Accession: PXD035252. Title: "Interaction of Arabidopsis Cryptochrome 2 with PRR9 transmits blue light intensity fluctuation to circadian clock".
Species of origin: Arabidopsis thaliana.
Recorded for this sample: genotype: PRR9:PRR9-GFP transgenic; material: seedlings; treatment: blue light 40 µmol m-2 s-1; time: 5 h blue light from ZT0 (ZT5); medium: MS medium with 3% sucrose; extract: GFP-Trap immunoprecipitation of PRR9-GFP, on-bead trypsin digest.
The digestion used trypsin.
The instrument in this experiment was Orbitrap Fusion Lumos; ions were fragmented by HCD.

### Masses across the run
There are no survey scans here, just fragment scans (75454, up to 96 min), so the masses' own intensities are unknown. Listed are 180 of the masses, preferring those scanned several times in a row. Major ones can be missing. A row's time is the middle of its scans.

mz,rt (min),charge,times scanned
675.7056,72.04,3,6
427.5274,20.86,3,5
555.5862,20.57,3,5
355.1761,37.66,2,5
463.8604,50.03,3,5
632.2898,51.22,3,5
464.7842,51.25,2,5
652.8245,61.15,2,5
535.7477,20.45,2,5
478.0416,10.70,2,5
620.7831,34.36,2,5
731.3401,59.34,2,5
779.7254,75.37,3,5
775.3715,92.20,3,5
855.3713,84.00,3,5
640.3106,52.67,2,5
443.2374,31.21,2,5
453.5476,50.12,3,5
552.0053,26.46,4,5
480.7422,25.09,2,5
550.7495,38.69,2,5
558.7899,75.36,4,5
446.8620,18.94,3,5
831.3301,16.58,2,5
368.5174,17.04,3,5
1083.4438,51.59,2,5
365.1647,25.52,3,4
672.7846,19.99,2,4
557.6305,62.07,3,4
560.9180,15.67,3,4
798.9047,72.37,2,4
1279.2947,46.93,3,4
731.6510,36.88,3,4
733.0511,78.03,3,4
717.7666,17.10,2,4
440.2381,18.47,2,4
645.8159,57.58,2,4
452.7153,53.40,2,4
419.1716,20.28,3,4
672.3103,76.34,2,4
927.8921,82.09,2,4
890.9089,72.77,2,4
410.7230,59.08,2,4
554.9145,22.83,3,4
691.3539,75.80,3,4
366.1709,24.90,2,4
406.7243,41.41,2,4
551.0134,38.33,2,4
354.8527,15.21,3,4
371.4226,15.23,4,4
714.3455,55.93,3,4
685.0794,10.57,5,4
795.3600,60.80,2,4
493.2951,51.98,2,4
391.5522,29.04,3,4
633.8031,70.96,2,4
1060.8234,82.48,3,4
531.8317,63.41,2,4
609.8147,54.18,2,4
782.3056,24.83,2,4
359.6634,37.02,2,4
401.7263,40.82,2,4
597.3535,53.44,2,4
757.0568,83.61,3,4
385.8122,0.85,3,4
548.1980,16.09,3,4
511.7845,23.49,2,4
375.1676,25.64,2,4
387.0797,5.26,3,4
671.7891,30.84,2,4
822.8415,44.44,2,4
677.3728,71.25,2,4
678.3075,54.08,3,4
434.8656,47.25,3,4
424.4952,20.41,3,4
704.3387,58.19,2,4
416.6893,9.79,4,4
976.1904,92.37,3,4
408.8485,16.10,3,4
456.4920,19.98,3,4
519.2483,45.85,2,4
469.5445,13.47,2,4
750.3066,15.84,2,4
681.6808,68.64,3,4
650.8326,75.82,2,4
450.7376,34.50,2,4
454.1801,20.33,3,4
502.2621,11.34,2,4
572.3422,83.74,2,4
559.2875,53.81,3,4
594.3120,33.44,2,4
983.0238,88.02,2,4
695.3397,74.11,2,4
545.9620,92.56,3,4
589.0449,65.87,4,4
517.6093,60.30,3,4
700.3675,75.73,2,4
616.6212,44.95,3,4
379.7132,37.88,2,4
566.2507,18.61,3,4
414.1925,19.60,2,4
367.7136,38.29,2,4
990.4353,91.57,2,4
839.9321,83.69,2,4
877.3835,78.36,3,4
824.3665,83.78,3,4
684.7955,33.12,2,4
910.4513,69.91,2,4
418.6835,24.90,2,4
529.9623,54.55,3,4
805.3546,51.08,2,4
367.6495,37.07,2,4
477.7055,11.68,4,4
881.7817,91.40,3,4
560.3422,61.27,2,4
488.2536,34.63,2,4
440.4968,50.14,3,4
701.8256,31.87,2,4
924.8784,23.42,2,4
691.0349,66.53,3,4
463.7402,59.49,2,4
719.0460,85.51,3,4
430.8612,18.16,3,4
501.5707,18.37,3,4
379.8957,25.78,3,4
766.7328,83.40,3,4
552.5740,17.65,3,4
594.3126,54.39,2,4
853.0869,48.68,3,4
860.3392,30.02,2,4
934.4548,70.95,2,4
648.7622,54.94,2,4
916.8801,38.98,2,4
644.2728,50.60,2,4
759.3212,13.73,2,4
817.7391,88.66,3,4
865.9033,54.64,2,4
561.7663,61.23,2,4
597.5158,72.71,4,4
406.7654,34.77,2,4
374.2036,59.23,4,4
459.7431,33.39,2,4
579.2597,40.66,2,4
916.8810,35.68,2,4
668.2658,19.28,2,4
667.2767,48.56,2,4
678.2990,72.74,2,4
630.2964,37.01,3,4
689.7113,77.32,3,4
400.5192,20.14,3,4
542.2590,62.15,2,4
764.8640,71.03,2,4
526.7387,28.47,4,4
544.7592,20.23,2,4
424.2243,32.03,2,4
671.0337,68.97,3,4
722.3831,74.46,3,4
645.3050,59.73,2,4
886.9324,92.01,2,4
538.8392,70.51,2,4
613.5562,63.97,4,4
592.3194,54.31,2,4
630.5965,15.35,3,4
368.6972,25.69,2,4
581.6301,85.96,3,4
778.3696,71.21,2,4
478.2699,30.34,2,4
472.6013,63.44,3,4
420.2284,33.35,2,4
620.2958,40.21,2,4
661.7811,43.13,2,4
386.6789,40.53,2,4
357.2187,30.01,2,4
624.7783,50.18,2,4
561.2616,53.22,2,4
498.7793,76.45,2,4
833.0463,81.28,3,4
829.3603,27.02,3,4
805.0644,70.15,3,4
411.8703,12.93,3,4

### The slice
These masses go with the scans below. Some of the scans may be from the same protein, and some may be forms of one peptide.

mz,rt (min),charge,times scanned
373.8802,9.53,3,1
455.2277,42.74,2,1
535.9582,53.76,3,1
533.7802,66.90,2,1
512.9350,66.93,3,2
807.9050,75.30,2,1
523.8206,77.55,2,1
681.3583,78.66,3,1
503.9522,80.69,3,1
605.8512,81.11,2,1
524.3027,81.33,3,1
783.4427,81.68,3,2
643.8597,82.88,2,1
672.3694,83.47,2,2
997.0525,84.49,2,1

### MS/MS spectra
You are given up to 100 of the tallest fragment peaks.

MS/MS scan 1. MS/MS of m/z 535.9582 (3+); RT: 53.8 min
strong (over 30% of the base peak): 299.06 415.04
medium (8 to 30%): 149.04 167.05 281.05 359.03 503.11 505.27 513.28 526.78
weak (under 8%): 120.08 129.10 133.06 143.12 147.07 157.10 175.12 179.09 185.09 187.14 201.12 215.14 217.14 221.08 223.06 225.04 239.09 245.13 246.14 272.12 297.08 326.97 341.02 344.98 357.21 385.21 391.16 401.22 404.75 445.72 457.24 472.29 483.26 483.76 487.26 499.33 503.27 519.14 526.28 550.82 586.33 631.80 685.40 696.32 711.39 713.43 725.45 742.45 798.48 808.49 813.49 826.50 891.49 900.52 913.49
Possible sequences:
1. SPSSFSISAAAKPTVR, probability 90%
Protein: Zinc-finger homeodomain protein 5 (ZHD5, Q9FRL5)
Fragment ions: 120.08 -> immonium F; 157.10 -> a2+; 175.12 -> y1+; 185.09 -> b2+; 272.12 -> b3+; 472.29 -> y4+; 550.82 -> y11++; 711.39 -> y14++; 742.45 -> y7+; 813.49 -> y8+; 900.52 -> y9+
Probably mixed in: GVDIVVGTPGR, charge 2, m/z 535.30; its peaks: 385.21 -> b4+; 487.26 -> y5+; 586.33 -> y6+; 685.40 -> y7+; 798.48 -> y8+

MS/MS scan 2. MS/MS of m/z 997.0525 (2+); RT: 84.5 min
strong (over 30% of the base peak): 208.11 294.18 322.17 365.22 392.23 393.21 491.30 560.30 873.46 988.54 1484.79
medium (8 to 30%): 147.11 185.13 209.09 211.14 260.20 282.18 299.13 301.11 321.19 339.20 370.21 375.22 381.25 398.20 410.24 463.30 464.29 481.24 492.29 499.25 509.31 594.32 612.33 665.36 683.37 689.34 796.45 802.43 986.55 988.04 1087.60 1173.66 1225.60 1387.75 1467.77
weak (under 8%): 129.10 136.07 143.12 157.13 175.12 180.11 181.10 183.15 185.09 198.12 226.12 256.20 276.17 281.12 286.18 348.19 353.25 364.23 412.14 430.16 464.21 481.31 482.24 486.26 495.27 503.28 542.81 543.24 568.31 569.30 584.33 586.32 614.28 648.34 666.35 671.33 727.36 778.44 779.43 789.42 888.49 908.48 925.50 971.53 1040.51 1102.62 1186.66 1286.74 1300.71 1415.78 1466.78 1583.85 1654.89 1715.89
Possible sequences:
1. QPIAVPSNVTIALEGQDLK, probability 99%
Protein: Large ribosomal subunit protein uL6c (RPL6, O23049)
Fragment ions: 129.10 -> y1-H2O+; 147.11 -> y1+; 157.13 -> int(IA-CO); 183.15 -> int(PI-CO); 185.09 -> int(PS); 185.13 -> int(IA); 198.12 -> a2+; 208.11 -> b2-H2O+; 209.09 -> b2-NH3+; 211.14 -> int(PI); 226.12 -> b2+; 260.20 -> y2+; 281.12 -> int(PSN-H2O); 282.18 -> int(PIA); 286.18 -> int(TIA); 299.13 -> int(PSN); 301.11 -> int(GQD); 321.19 -> b3-H2O+; 322.17 -> b3-NH3+; 339.20 -> b3+; 375.22 -> y3+; 381.25 -> int(PIAV); 392.23 -> b4-H2O+; 393.21 -> b4-NH3+; 398.20 -> int(VPSN); 410.24 -> b4+; 430.16 -> int(EGQD); 481.31 -> a5+; 491.30 -> b5-H2O+; 499.25 -> int(PSNVT); 503.28 -> y4+; 509.31 -> b5+; 560.30 -> y5+; 612.33 -> int(PSNVTI); 671.33 -> y6-H2O+; 689.34 -> y6+; 789.42 -> b8-H2O+; 802.43 -> y7+; 873.46 -> y8+; 888.49 -> b9-H2O+; 986.55 -> y9+; 988.04 -> precursor-H2O++; 988.54 -> precursor-H2O++ M+1; 1087.60 -> y10+; 1102.62 -> b11-H2O+; 1173.66 -> b12-H2O+; 1186.66 -> y11+; 1286.74 -> b13-H2O+; 1300.71 -> y12+; 1387.75 -> y13+; 1415.78 -> b14-H2O+; 1466.78 -> y14-H2O+; 1467.77 -> y14-NH3+; 1484.79 -> y14+; 1583.85 -> y15+; 1654.89 -> y16+; 1715.89 -> b17-H2O+

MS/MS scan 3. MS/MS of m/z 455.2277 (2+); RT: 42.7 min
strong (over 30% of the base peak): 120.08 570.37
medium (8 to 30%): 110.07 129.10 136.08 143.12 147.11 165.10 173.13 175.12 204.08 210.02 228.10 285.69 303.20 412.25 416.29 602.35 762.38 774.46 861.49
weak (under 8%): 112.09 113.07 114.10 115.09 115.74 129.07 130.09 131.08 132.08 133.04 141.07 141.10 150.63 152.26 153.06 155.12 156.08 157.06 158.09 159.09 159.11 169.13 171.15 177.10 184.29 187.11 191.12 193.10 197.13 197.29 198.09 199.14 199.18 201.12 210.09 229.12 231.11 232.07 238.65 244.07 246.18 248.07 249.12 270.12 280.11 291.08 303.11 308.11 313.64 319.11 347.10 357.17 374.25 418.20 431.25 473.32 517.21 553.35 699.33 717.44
Possible sequences:
1. FC[+57.0215]GEIGVK, probability 99%
Protein: Zinc-finger homeodomain protein 5 (ZHD5, Q9FRL5)
Fragment ions: 120.08 -> immonium F; 129.10 -> y1-H2O+; 130.09 -> y1-NH3+; 133.04 -> immonium C(cam); 147.11 -> y1+; 246.18 -> y2+; 280.11 -> a2+; 303.20 -> y3+; 308.11 -> b2+; 347.10 -> int(C[+57.0215]GE); 357.17 -> int(GEIG); 416.29 -> y4+; 602.35 -> y6+; 762.38 -> y7+

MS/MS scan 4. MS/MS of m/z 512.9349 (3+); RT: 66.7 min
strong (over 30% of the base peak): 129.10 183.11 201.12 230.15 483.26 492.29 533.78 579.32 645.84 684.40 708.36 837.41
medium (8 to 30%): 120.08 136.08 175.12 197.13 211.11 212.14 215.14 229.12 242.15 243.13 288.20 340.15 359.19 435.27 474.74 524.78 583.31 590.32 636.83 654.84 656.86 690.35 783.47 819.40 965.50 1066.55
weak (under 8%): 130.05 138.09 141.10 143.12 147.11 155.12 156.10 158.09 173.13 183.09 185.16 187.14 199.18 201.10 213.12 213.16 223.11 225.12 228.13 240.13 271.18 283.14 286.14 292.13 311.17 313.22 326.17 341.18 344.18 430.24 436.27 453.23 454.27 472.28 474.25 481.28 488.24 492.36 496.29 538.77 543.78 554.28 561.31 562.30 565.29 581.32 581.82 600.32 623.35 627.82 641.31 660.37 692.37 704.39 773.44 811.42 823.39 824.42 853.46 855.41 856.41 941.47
Possible sequences:
1. EVELTKEESGFLR, probability 99%
Protein: Large ribosomal subunit protein uL6c (RPL6, O23049)
Fragment ions: 120.08 -> immonium F; 158.09 -> y1-NH3+; 175.12 -> y1+; 187.14 -> int(LT-CO); 197.13 -> int(LT-H2O); 201.12 -> a2+; 211.11 -> b2-H2O+; 212.14 -> int(TK-H2O); 215.14 -> int(LT); 225.12 -> int(EL-H2O); 229.12 -> b2+; 230.15 -> int(TK); 243.13 -> int(EL); 271.18 -> y2-NH3+; 288.20 -> y2+; 292.13 -> int(SGF); 326.17 -> int(ELT-H2O); 340.15 -> b3-H2O+; 341.18 -> int(TKE-H2O); 344.18 -> int(ELT); 359.19 -> int(TKE); 435.27 -> y3+; 453.23 -> b4-H2O+; 472.28 -> int(ELTK); 474.25 -> y8-H2O++; 474.74 -> y8-NH3++; 483.26 -> y8++; 488.24 -> int(TKEE); 492.29 -> y4+; 524.78 -> y9-H2O++; 533.78 -> y9++; 554.28 -> b5-H2O+; 562.30 -> y5-NH3+; 579.32 -> y5+; 590.32 -> y10++; 645.84 -> y11-H2O++; 654.84 -> y11++; 690.35 -> y6-H2O+; 708.36 -> y6+; 811.42 -> b7-H2O+; 819.40 -> y7-H2O+; 837.41 -> y7+; 965.50 -> y8+; 1066.55 -> y9+

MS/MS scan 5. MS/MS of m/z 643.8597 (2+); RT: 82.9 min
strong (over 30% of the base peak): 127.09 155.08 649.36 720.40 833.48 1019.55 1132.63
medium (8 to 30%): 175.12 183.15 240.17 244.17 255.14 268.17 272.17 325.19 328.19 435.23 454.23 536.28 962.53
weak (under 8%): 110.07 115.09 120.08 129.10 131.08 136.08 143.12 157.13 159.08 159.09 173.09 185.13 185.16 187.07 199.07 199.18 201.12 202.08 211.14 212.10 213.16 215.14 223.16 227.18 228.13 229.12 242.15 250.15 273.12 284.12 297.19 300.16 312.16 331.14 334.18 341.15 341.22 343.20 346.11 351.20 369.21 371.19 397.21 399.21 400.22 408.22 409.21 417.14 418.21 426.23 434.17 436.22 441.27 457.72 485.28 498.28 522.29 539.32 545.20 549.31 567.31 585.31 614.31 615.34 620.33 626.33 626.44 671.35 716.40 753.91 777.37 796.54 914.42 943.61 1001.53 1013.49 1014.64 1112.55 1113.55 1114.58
Possible sequences:
1. GPLGELALTYPR, probability 99%
Protein: Large ribosomal subunit protein uL6c (RPL6, O23049)
Fragment ions: 127.09 -> a2+; 136.08 -> immonium Y; 155.08 -> b2+; 159.08 -> int(GE-CO); 175.12 -> y1+; 183.15 -> int(PL-CO); 187.07 -> int(GE); 211.14 -> int(PL); 215.14 -> int(LT); 240.17 -> a3+; 250.15 -> b3-H2O+; 255.14 -> y2-NH3+; 268.17 -> b3+; 272.17 -> y2+; 297.19 -> a4+; 300.16 -> int(LGE); 325.19 -> b4+; 397.21 -> int(PLGE); 418.21 -> y3-NH3+; 426.23 -> a5+; 435.23 -> y3+; 454.23 -> b5+; 536.28 -> y4+; 539.32 -> a6+; 567.31 -> b6+; 620.33 -> b7-H2O+; 649.36 -> y5+; 720.40 -> y6+; 833.48 -> y7+; 962.53 -> y8+; 1019.55 -> y9+; 1132.63 -> y10+
Probably mixed in: ALADLVESADSGDVLVVHYSGHGTR, charge 4, m/z 642.82; its peaks: 185.13 -> b2+; 371.19 -> b4+; 914.42 -> y8+; 1013.49 -> y9+; 1112.55 -> y10+

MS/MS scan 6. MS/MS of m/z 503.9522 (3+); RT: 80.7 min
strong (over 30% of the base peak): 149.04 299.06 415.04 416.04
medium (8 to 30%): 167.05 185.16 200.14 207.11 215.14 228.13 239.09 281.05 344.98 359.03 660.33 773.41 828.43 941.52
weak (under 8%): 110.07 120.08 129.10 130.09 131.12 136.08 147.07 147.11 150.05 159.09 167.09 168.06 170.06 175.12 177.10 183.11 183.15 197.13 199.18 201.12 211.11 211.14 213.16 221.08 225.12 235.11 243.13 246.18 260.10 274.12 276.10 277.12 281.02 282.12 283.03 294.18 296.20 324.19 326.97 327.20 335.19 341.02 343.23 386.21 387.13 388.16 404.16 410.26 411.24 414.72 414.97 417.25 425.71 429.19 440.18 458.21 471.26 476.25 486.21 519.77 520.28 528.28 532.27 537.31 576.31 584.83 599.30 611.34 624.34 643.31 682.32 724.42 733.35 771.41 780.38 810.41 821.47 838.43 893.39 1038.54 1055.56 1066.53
Possible sequences:
1. ELVLNLGFSH[+57.0215]PVK, probability 90%
Protein: Large ribosomal subunit protein uL6c (RPL6, O23049)
Fragment ions: 110.07 -> immonium H; 120.08 -> immonium F; 129.10 -> y1-H2O+; 130.09 -> y1-NH3+; 147.11 -> y1+; 215.14 -> a2+; 225.12 -> b2-H2O+; 243.13 -> b2+; 246.18 -> y2+; 324.19 -> b3-H2O+; 327.20 -> int(VLN); 343.23 -> y3+; 386.21 -> y6++; 414.72 -> y7++; 429.19 -> int(FSH[+57.0215]); 471.26 -> y8++; 486.21 -> int(GFSH[+57.0215]); 519.77 -> y9-NH3++; 528.28 -> y9++; 537.31 -> y4+; 576.31 -> y10-NH3++; 584.83 -> y10++; 624.34 -> y5+; 771.41 -> y6+; 828.43 -> y7+; 941.52 -> y8+; 1038.54 -> y9-NH3+; 1055.56 -> y9+

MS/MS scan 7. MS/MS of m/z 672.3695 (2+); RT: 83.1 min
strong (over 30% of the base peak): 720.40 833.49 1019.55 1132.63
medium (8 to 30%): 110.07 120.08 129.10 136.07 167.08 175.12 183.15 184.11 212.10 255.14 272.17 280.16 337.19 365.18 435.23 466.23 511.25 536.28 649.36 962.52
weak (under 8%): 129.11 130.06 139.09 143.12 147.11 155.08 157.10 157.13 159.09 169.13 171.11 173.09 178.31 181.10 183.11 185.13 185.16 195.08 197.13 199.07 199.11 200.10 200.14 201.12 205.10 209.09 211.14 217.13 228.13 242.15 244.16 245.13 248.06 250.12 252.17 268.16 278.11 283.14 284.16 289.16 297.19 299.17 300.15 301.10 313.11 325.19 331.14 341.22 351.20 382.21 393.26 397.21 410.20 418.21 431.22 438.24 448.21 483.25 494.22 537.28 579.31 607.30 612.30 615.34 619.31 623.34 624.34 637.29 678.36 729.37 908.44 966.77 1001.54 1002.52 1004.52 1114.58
Relative to scan 5, the neutral mass is about 57.02 Da heavier. The peaks in common include that scan's y3+, y4+, y5+, y6+, y7+, y8+, y9+ and y10+. Shifted by that mass: that scan's b2+ to 212.10, b3+ to 325.19, b4+ to 382.21, b5+ to 511.25, b6+ to 624.34.
Possible sequences:
1. [+57.0215]-GPLGELALTYPR, probability 80%
Protein: Large ribosomal subunit protein uL6c (RPL6, O23049), if the peptide is right
Fragment ions: 129.11 -> immonium R; 136.07 -> immonium Y; 143.12 -> int(LG-CO); 157.13 -> int(LA-CO); 171.11 -> int(LG); 175.12 -> y1+; 183.15 -> int(PL-CO); 184.11 -> a2+; 185.13 -> int(LA); 211.14 -> int(PL); 212.10 -> b2+; 255.14 -> y2-NH3+; 268.16 -> int(PLG); 272.17 -> y2+; 297.19 -> a3+; 300.15 -> int(LGE); 325.19 -> b3+; 382.21 -> b4+; 397.21 -> int(PLGE); 418.21 -> y3-NH3+; 435.23 -> y3+; 483.25 -> a5+; 511.25 -> b5+; 536.28 -> y4+; 615.34 -> y11++; 624.34 -> b6+; 649.36 -> y5+; 720.40 -> y6+; 833.49 -> y7+; 962.52 -> y8+; 1001.54 -> y9-H2O+; 1002.52 -> y9-NH3+; 1019.55 -> y9+; 1132.63 -> y10+

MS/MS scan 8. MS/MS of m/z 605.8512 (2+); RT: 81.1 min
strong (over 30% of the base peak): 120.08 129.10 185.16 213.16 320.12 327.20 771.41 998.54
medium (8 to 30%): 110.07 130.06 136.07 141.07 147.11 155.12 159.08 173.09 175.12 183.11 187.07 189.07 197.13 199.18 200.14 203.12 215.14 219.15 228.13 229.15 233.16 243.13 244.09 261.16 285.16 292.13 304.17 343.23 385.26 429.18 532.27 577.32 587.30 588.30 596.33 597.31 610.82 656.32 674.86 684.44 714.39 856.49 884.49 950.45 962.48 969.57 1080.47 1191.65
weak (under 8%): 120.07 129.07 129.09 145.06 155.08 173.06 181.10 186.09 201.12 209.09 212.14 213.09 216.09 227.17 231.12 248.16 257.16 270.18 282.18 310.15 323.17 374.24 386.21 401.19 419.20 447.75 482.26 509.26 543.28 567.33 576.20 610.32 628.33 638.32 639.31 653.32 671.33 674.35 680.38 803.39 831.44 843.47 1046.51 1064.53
Possible sequences:
1. VLNLGFSHPVK, probability 99%
Protein: Large ribosomal subunit protein uL6c (RPL6, O23049)
Fragment ions: 110.07 -> immonium H; 120.08 -> immonium F; 129.10 -> y1-H2O+; 147.11 -> y1+; 185.16 -> a2+; 213.16 -> b2+; 229.15 -> y2-NH3+; 285.16 -> int(NLG); 292.13 -> int(GFS); 327.20 -> b3+; 343.23 -> y3+; 386.21 -> y7++; 567.33 -> y5+; 714.39 -> y6+; 771.41 -> y7+; 884.49 -> y8+; 998.54 -> y9+

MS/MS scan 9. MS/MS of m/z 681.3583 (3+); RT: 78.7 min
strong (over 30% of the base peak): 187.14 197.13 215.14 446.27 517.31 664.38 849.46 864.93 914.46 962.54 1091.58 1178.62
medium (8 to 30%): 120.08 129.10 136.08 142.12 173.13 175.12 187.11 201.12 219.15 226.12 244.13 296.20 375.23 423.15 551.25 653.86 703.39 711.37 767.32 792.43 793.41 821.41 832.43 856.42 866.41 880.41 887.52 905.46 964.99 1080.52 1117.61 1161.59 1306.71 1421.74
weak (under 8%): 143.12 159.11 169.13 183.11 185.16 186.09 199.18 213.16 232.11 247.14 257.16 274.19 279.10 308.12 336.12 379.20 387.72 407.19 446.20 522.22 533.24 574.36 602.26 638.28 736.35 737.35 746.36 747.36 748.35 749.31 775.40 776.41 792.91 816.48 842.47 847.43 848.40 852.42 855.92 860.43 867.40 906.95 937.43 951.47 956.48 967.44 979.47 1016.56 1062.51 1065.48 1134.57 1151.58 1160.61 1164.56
Possible sequences:
1. ITVSGYDKSEIGQFAATVR, probability 99%
Protein: Large ribosomal subunit protein uL6c (RPL6, O23049)
Fragment ions: 120.08 -> immonium F; 136.08 -> immonium Y; 159.11 -> int(VS-CO); 173.13 -> int(TV-CO); 175.12 -> y1+; 183.11 -> int(TV-H2O); 186.09 -> int(GQ); 187.11 -> int(VS); 187.14 -> a2+; 197.13 -> b2-H2O+; 201.12 -> int(TV); 215.14 -> b2+; 244.13 -> int(DK); 257.16 -> y2-NH3+; 274.19 -> y2+; 279.10 -> int(YD); 296.20 -> b3-H2O+; 308.12 -> int(SGY); 336.12 -> int(GYD); 375.23 -> y3+; 387.72 -> y7-H2O++; 407.19 -> int(YDK); 423.15 -> int(SGYD); 446.27 -> y4+; 517.31 -> y5+; 653.86 -> y12++; 664.38 -> y6+; 711.37 -> y13++; 736.35 -> b7+; 792.43 -> y7+; 792.91 -> y14++; 821.41 -> y15++; 832.43 -> y8-NH3+; 849.46 -> y8+; 855.92 -> y16-H2O++; 856.42 -> y16-NH3++; 864.93 -> y16++; 905.46 -> y17-H2O++; 914.46 -> y17++; 951.47 -> b9+; 956.48 -> y18-NH3++; 962.54 -> y9+; 964.99 -> y18++; 1062.51 -> b10-H2O+; 1080.52 -> b10+; 1091.58 -> y10+; 1160.61 -> y11-H2O+; 1161.59 -> y11-NH3+; 1178.62 -> y11+; 1306.71 -> y12+; 1421.74 -> y13+

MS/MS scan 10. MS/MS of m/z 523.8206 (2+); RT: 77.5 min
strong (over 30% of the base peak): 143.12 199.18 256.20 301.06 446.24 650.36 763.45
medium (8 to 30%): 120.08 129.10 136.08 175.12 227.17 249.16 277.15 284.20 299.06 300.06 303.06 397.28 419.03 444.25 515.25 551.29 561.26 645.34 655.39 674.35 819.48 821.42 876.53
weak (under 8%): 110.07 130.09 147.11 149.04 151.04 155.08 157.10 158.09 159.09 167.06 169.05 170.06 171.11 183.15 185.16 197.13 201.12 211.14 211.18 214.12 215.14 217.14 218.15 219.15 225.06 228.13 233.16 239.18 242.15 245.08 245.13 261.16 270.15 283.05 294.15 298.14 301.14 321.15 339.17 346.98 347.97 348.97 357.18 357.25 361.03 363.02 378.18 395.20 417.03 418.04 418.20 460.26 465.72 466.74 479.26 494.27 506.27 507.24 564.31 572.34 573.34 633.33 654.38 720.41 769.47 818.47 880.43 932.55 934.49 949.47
Possible sequences:
1. [+57.0215]-LILVGVGYR, probability 85%
Protein: Large ribosomal subunit protein uL6c (RPL6, O23049)
Fragment ions: 129.10 -> int(VG-CO); 136.08 -> immonium Y; 143.12 -> a1+; 157.10 -> int(VG); 158.09 -> y1-NH3+; 171.11 -> b1+; 175.12 -> y1+; 199.18 -> int(IL-CO); 214.12 -> int(GVG); 227.17 -> int(IL); 256.20 -> a2+; 284.20 -> b2+; 321.15 -> y2-NH3+; 378.18 -> y3-NH3+; 395.20 -> y3+; 397.28 -> b3+; 494.27 -> y4+; 551.29 -> y5+; 650.36 -> y6+; 763.45 -> y7+; 876.53 -> y8+

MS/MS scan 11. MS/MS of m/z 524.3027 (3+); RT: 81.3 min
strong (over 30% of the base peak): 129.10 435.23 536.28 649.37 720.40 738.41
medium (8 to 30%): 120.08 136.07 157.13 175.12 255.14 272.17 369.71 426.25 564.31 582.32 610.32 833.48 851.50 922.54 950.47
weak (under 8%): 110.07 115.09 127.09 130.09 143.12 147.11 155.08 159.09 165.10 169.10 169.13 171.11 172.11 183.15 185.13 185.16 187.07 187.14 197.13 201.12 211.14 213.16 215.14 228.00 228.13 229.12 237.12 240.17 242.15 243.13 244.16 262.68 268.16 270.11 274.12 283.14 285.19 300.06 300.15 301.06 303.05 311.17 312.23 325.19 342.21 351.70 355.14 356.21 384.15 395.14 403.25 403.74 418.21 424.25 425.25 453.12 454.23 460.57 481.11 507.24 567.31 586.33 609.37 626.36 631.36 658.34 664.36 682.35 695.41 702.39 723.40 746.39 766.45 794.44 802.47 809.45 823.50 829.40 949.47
Compared with scan 5, the neutral mass is about 284.18 Da heavier. Recurring here: scan 5's y1+, y2+, y3+, y4+, y5+, y6+ and y7+. Moved by the same mass: that scan's b4+ to 609.37 (b6+ here), b5+ to 738.41 (b7+ here), b6+ to 851.50 (b8+ here).
Possible sequences:
1. [+57.0215]-VKGPLGELALTYPR, probability 60%
Protein: Large ribosomal subunit protein uL6c (RPL6, O23049), if the peptide is right
Fragment ions: 127.09 -> int(GP-CO); 129.10 -> a1+; 136.07 -> immonium Y; 143.12 -> int(LG-CO); 155.08 -> int(GP); 157.13 -> int(LA-CO); 171.11 -> int(LG); 175.12 -> y1+; 183.15 -> int(PL-CO); 185.13 -> int(LA); 187.07 -> int(GE); 187.14 -> int(LT-CO); 197.13 -> int(LT-H2O); 211.14 -> int(PL); 215.14 -> int(LT); 243.13 -> int(EL); 255.14 -> y2-NH3+; 268.16 -> b2-NH3+; 272.17 -> y2+; 285.19 -> b2+; 300.15 -> int(LGE); 325.19 -> y5++; 342.21 -> b3+; 351.70 -> y6-H2O++; 369.71 -> b7++; 418.21 -> y3-NH3+; 426.25 -> b8++; 435.23 -> y3+; 536.28 -> y4+; 609.37 -> b6+; 631.36 -> y5-H2O+; 649.37 -> y5+; 702.39 -> y6-H2O+; 720.40 -> y6+; 738.41 -> b7+; 823.50 -> a8+; 833.48 -> y7+; 851.50 -> b8+; 922.54 -> b9+

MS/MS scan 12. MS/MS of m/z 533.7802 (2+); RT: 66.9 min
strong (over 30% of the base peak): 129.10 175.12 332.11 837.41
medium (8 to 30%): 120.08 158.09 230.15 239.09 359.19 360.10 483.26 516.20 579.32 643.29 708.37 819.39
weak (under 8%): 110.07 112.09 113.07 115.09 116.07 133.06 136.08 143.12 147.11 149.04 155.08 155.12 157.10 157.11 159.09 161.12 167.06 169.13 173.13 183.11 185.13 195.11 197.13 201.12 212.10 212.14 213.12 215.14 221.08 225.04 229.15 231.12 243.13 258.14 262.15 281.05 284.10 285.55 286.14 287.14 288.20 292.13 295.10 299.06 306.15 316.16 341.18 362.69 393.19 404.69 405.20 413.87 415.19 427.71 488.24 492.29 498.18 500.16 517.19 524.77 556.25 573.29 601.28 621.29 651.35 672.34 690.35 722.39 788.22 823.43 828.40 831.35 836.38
Against scan 4, the neutral mass is about 470.24 Da lighter. Shared peaks include scan 4's y1+, y2+, y4+, y5+, y6+, y7+ and y8++.
Possible sequences:
1. TKEESGFLR, probability 99%
Protein: Large ribosomal subunit protein uL6c (RPL6, O23049)
Fragment ions: 112.09 -> immonium R-NH3; 120.08 -> immonium F; 157.11 -> y1-H2O+; 158.09 -> y1-NH3+; 175.12 -> y1+; 212.14 -> b2-H2O+; 213.12 -> b2-NH3+; 230.15 -> b2+; 288.20 -> y2+; 292.13 -> int(SGF); 341.18 -> b3-H2O+; 359.19 -> b3+; 483.26 -> y8++; 492.29 -> y4+; 524.77 -> precursor-H2O++; 579.32 -> y5+; 690.35 -> y6-H2O+; 708.37 -> y6+; 819.39 -> y7-H2O+; 837.41 -> y7+

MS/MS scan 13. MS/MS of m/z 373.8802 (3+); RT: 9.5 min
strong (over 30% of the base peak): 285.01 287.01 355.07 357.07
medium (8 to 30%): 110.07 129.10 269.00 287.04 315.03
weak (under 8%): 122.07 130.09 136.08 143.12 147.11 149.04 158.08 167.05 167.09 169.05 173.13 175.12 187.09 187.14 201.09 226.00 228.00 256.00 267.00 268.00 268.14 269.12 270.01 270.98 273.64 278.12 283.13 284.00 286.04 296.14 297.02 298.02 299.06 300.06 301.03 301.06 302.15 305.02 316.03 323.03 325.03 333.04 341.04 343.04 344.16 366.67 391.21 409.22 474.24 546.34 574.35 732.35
Possible sequences:
1. H[+57.0215]TIHGEIKK, probability 20%
2. [+57.0215]-HTIHGEIKK, probability 20%
Localization is not certain.
Protein: Large ribosomal subunit protein bL33c (rpl33, P56796), if the peptide is right
Fragment ions (best match): 110.07 -> immonium H; 129.10 -> y1-H2O+; 130.09 -> y1-NH3+; 147.11 -> y1+; 167.09 -> a1+; 268.14 -> a2+; 273.64 -> b4++; 278.12 -> b2-H2O+; 296.14 -> b2+; 302.15 -> b5++; 366.67 -> b6++; 391.21 -> b3-H2O+; 409.22 -> b3+; 574.35 -> y5+

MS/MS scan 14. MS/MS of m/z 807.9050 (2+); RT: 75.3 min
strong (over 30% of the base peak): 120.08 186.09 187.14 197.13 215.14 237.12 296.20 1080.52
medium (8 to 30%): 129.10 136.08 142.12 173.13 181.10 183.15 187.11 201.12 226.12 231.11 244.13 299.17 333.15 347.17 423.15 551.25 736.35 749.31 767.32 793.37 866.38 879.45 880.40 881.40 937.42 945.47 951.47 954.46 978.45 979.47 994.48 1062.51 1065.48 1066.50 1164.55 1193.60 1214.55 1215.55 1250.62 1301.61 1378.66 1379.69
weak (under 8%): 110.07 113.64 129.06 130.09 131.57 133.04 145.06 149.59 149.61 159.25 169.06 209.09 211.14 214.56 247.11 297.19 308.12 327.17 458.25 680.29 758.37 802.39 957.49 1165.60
Compared with scan 9, the neutral mass is about 427.26 Da lighter. The peaks in common include that scan's b2+, b7+, b9+ and b10+. Moved by the same mass: that scan's y6+ to 237.12 (y2+ here), y12+ to 879.45 (y8+ here), y13+ to 994.48 (y9+ here).
Possible sequences:
1. ITVSGYDKSEIGQFA, probability 99%
Protein: Large ribosomal subunit protein uL6c (RPL6, O23049)
Fragment ions: 120.08 -> immonium F; 136.08 -> immonium Y; 145.06 -> int(SG); 173.13 -> int(TV-CO); 186.09 -> int(GQ); 187.11 -> int(VS); 187.14 -> a2+; 197.13 -> b2-H2O+; 201.12 -> int(TV); 215.14 -> b2+; 237.12 -> y2+; 244.13 -> int(DK); 296.20 -> b3-H2O+; 299.17 -> int(IGQ); 308.12 -> int(SGY); 333.15 -> int(GQF); 423.15 -> int(SGYD); 458.25 -> b5+; 736.35 -> b7+; 879.45 -> y8+; 951.47 -> b9+; 994.48 -> y9+; 1062.51 -> b10-H2O+; 1080.52 -> b10+; 1165.60 -> a11+; 1193.60 -> b11+; 1214.55 -> y11+; 1215.55 -> y11+ M+1; 1250.62 -> b12+; 1301.61 -> y12+; 1378.66 -> b13+

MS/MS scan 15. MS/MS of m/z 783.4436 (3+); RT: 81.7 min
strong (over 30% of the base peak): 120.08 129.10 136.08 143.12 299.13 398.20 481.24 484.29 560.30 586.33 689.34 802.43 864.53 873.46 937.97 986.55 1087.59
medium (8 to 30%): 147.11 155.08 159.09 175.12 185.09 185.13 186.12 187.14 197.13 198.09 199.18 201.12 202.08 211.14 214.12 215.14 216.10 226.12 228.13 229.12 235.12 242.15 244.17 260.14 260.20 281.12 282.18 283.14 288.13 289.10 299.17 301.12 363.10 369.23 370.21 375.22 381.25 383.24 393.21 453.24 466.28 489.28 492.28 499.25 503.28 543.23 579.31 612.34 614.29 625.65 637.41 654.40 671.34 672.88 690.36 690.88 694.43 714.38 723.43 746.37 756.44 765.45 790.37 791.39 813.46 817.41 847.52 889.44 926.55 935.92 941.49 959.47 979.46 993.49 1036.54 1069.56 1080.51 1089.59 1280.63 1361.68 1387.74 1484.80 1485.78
Against scan 2, the neutral mass is about 355.22 Da heavier. Recurring here: that scan's y5+, y6+, y7+, y8+, y9+, y10+, y13+ and y14+. Shifted by that mass: scan 2's b3+ to 694.43 (b6+ here), b4+ to 765.45 (b7+ here), b5+ to 864.53 (b8+ here).
Possible sequences:
1. [+57.0215]-IGKQPIAVPSNVTIALEGQDLK, probability 70%
Protein: Large ribosomal subunit protein uL6c (RPL6, O23049), if the peptide is right
Fragment ions: 129.10 -> y1-H2O+; 143.12 -> a1+; 147.11 -> y1+; 228.13 -> b2+; 260.20 -> y2+; 281.12 -> int(PSN-H2O); 282.18 -> int(PIA); 299.13 -> int(PSN); 301.12 -> int(GQD); 375.22 -> y3+; 381.25 -> int(PIAV); 383.24 -> b7++; 398.20 -> int(VPSN); 466.28 -> b4-H2O+; 484.29 -> b4+; 499.25 -> int(PSNVT); 503.28 -> y4+; 560.30 -> y5+; 671.34 -> y6-H2O+; 672.88 -> b13-H2O++; 689.34 -> y6+; 694.43 -> b6+; 765.45 -> b7+; 802.43 -> y7+; 864.53 -> b8+; 873.46 -> y8+; 986.55 -> y9+; 1036.54 -> b20-NH3++; 1087.59 -> y10+; 1387.74 -> y13+; 1484.80 -> y14+

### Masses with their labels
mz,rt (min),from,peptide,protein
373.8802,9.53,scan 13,H[+57.0215]TIHGEIKK (only a guess),"rpl33, if the peptide is right"
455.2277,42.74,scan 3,FC[+57.0215]GEIGVK,ZHD5
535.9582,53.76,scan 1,SPSSFSISAAAKPTVR,ZHD5
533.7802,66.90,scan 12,TKEESGFLR,RPL6
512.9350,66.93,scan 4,EVELTKEESGFLR,RPL6
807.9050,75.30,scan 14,ITVSGYDKSEIGQFA,RPL6
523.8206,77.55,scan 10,[+57.0215]-LILVGVGYR,RPL6
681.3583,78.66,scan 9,ITVSGYDKSEIGQFAATVR,RPL6
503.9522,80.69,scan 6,ELVLNLGFSH[+57.0215]PVK,RPL6
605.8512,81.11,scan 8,VLNLGFSHPVK,RPL6
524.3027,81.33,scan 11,[+57.0215]-VKGPLGELALTYPR (uncertain),"RPL6, if the peptide is right"
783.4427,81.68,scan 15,[+57.0215]-IGKQPIAVPSNVTIALEGQDLK (uncertain),"RPL6, if the peptide is right"
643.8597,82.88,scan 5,GPLGELALTYPR,RPL6
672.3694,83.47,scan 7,[+57.0215]-GPLGELALTYPR (uncertain),"RPL6, if the peptide is right"
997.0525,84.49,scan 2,QPIAVPSNVTIALEGQDLK,RPL6

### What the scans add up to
- Scans 1 and 3: 2 peptides of Zinc-finger homeodomain protein 5 (ZHD5, Q9FRL5). These scans cover residues 60-75 and 277-284 of its 309 residues.
- Scans 2, 4, 5, 6, 8, 9, 10, 12 and 14: 9 peptides of Large ribosomal subunit protein uL6c (RPL6, O23049). These scans cover residues 49-67, 70-94, 130-138, 145-157 and 174-192 of its 223 residues. Scans 7, 11 and 15 may belong here too.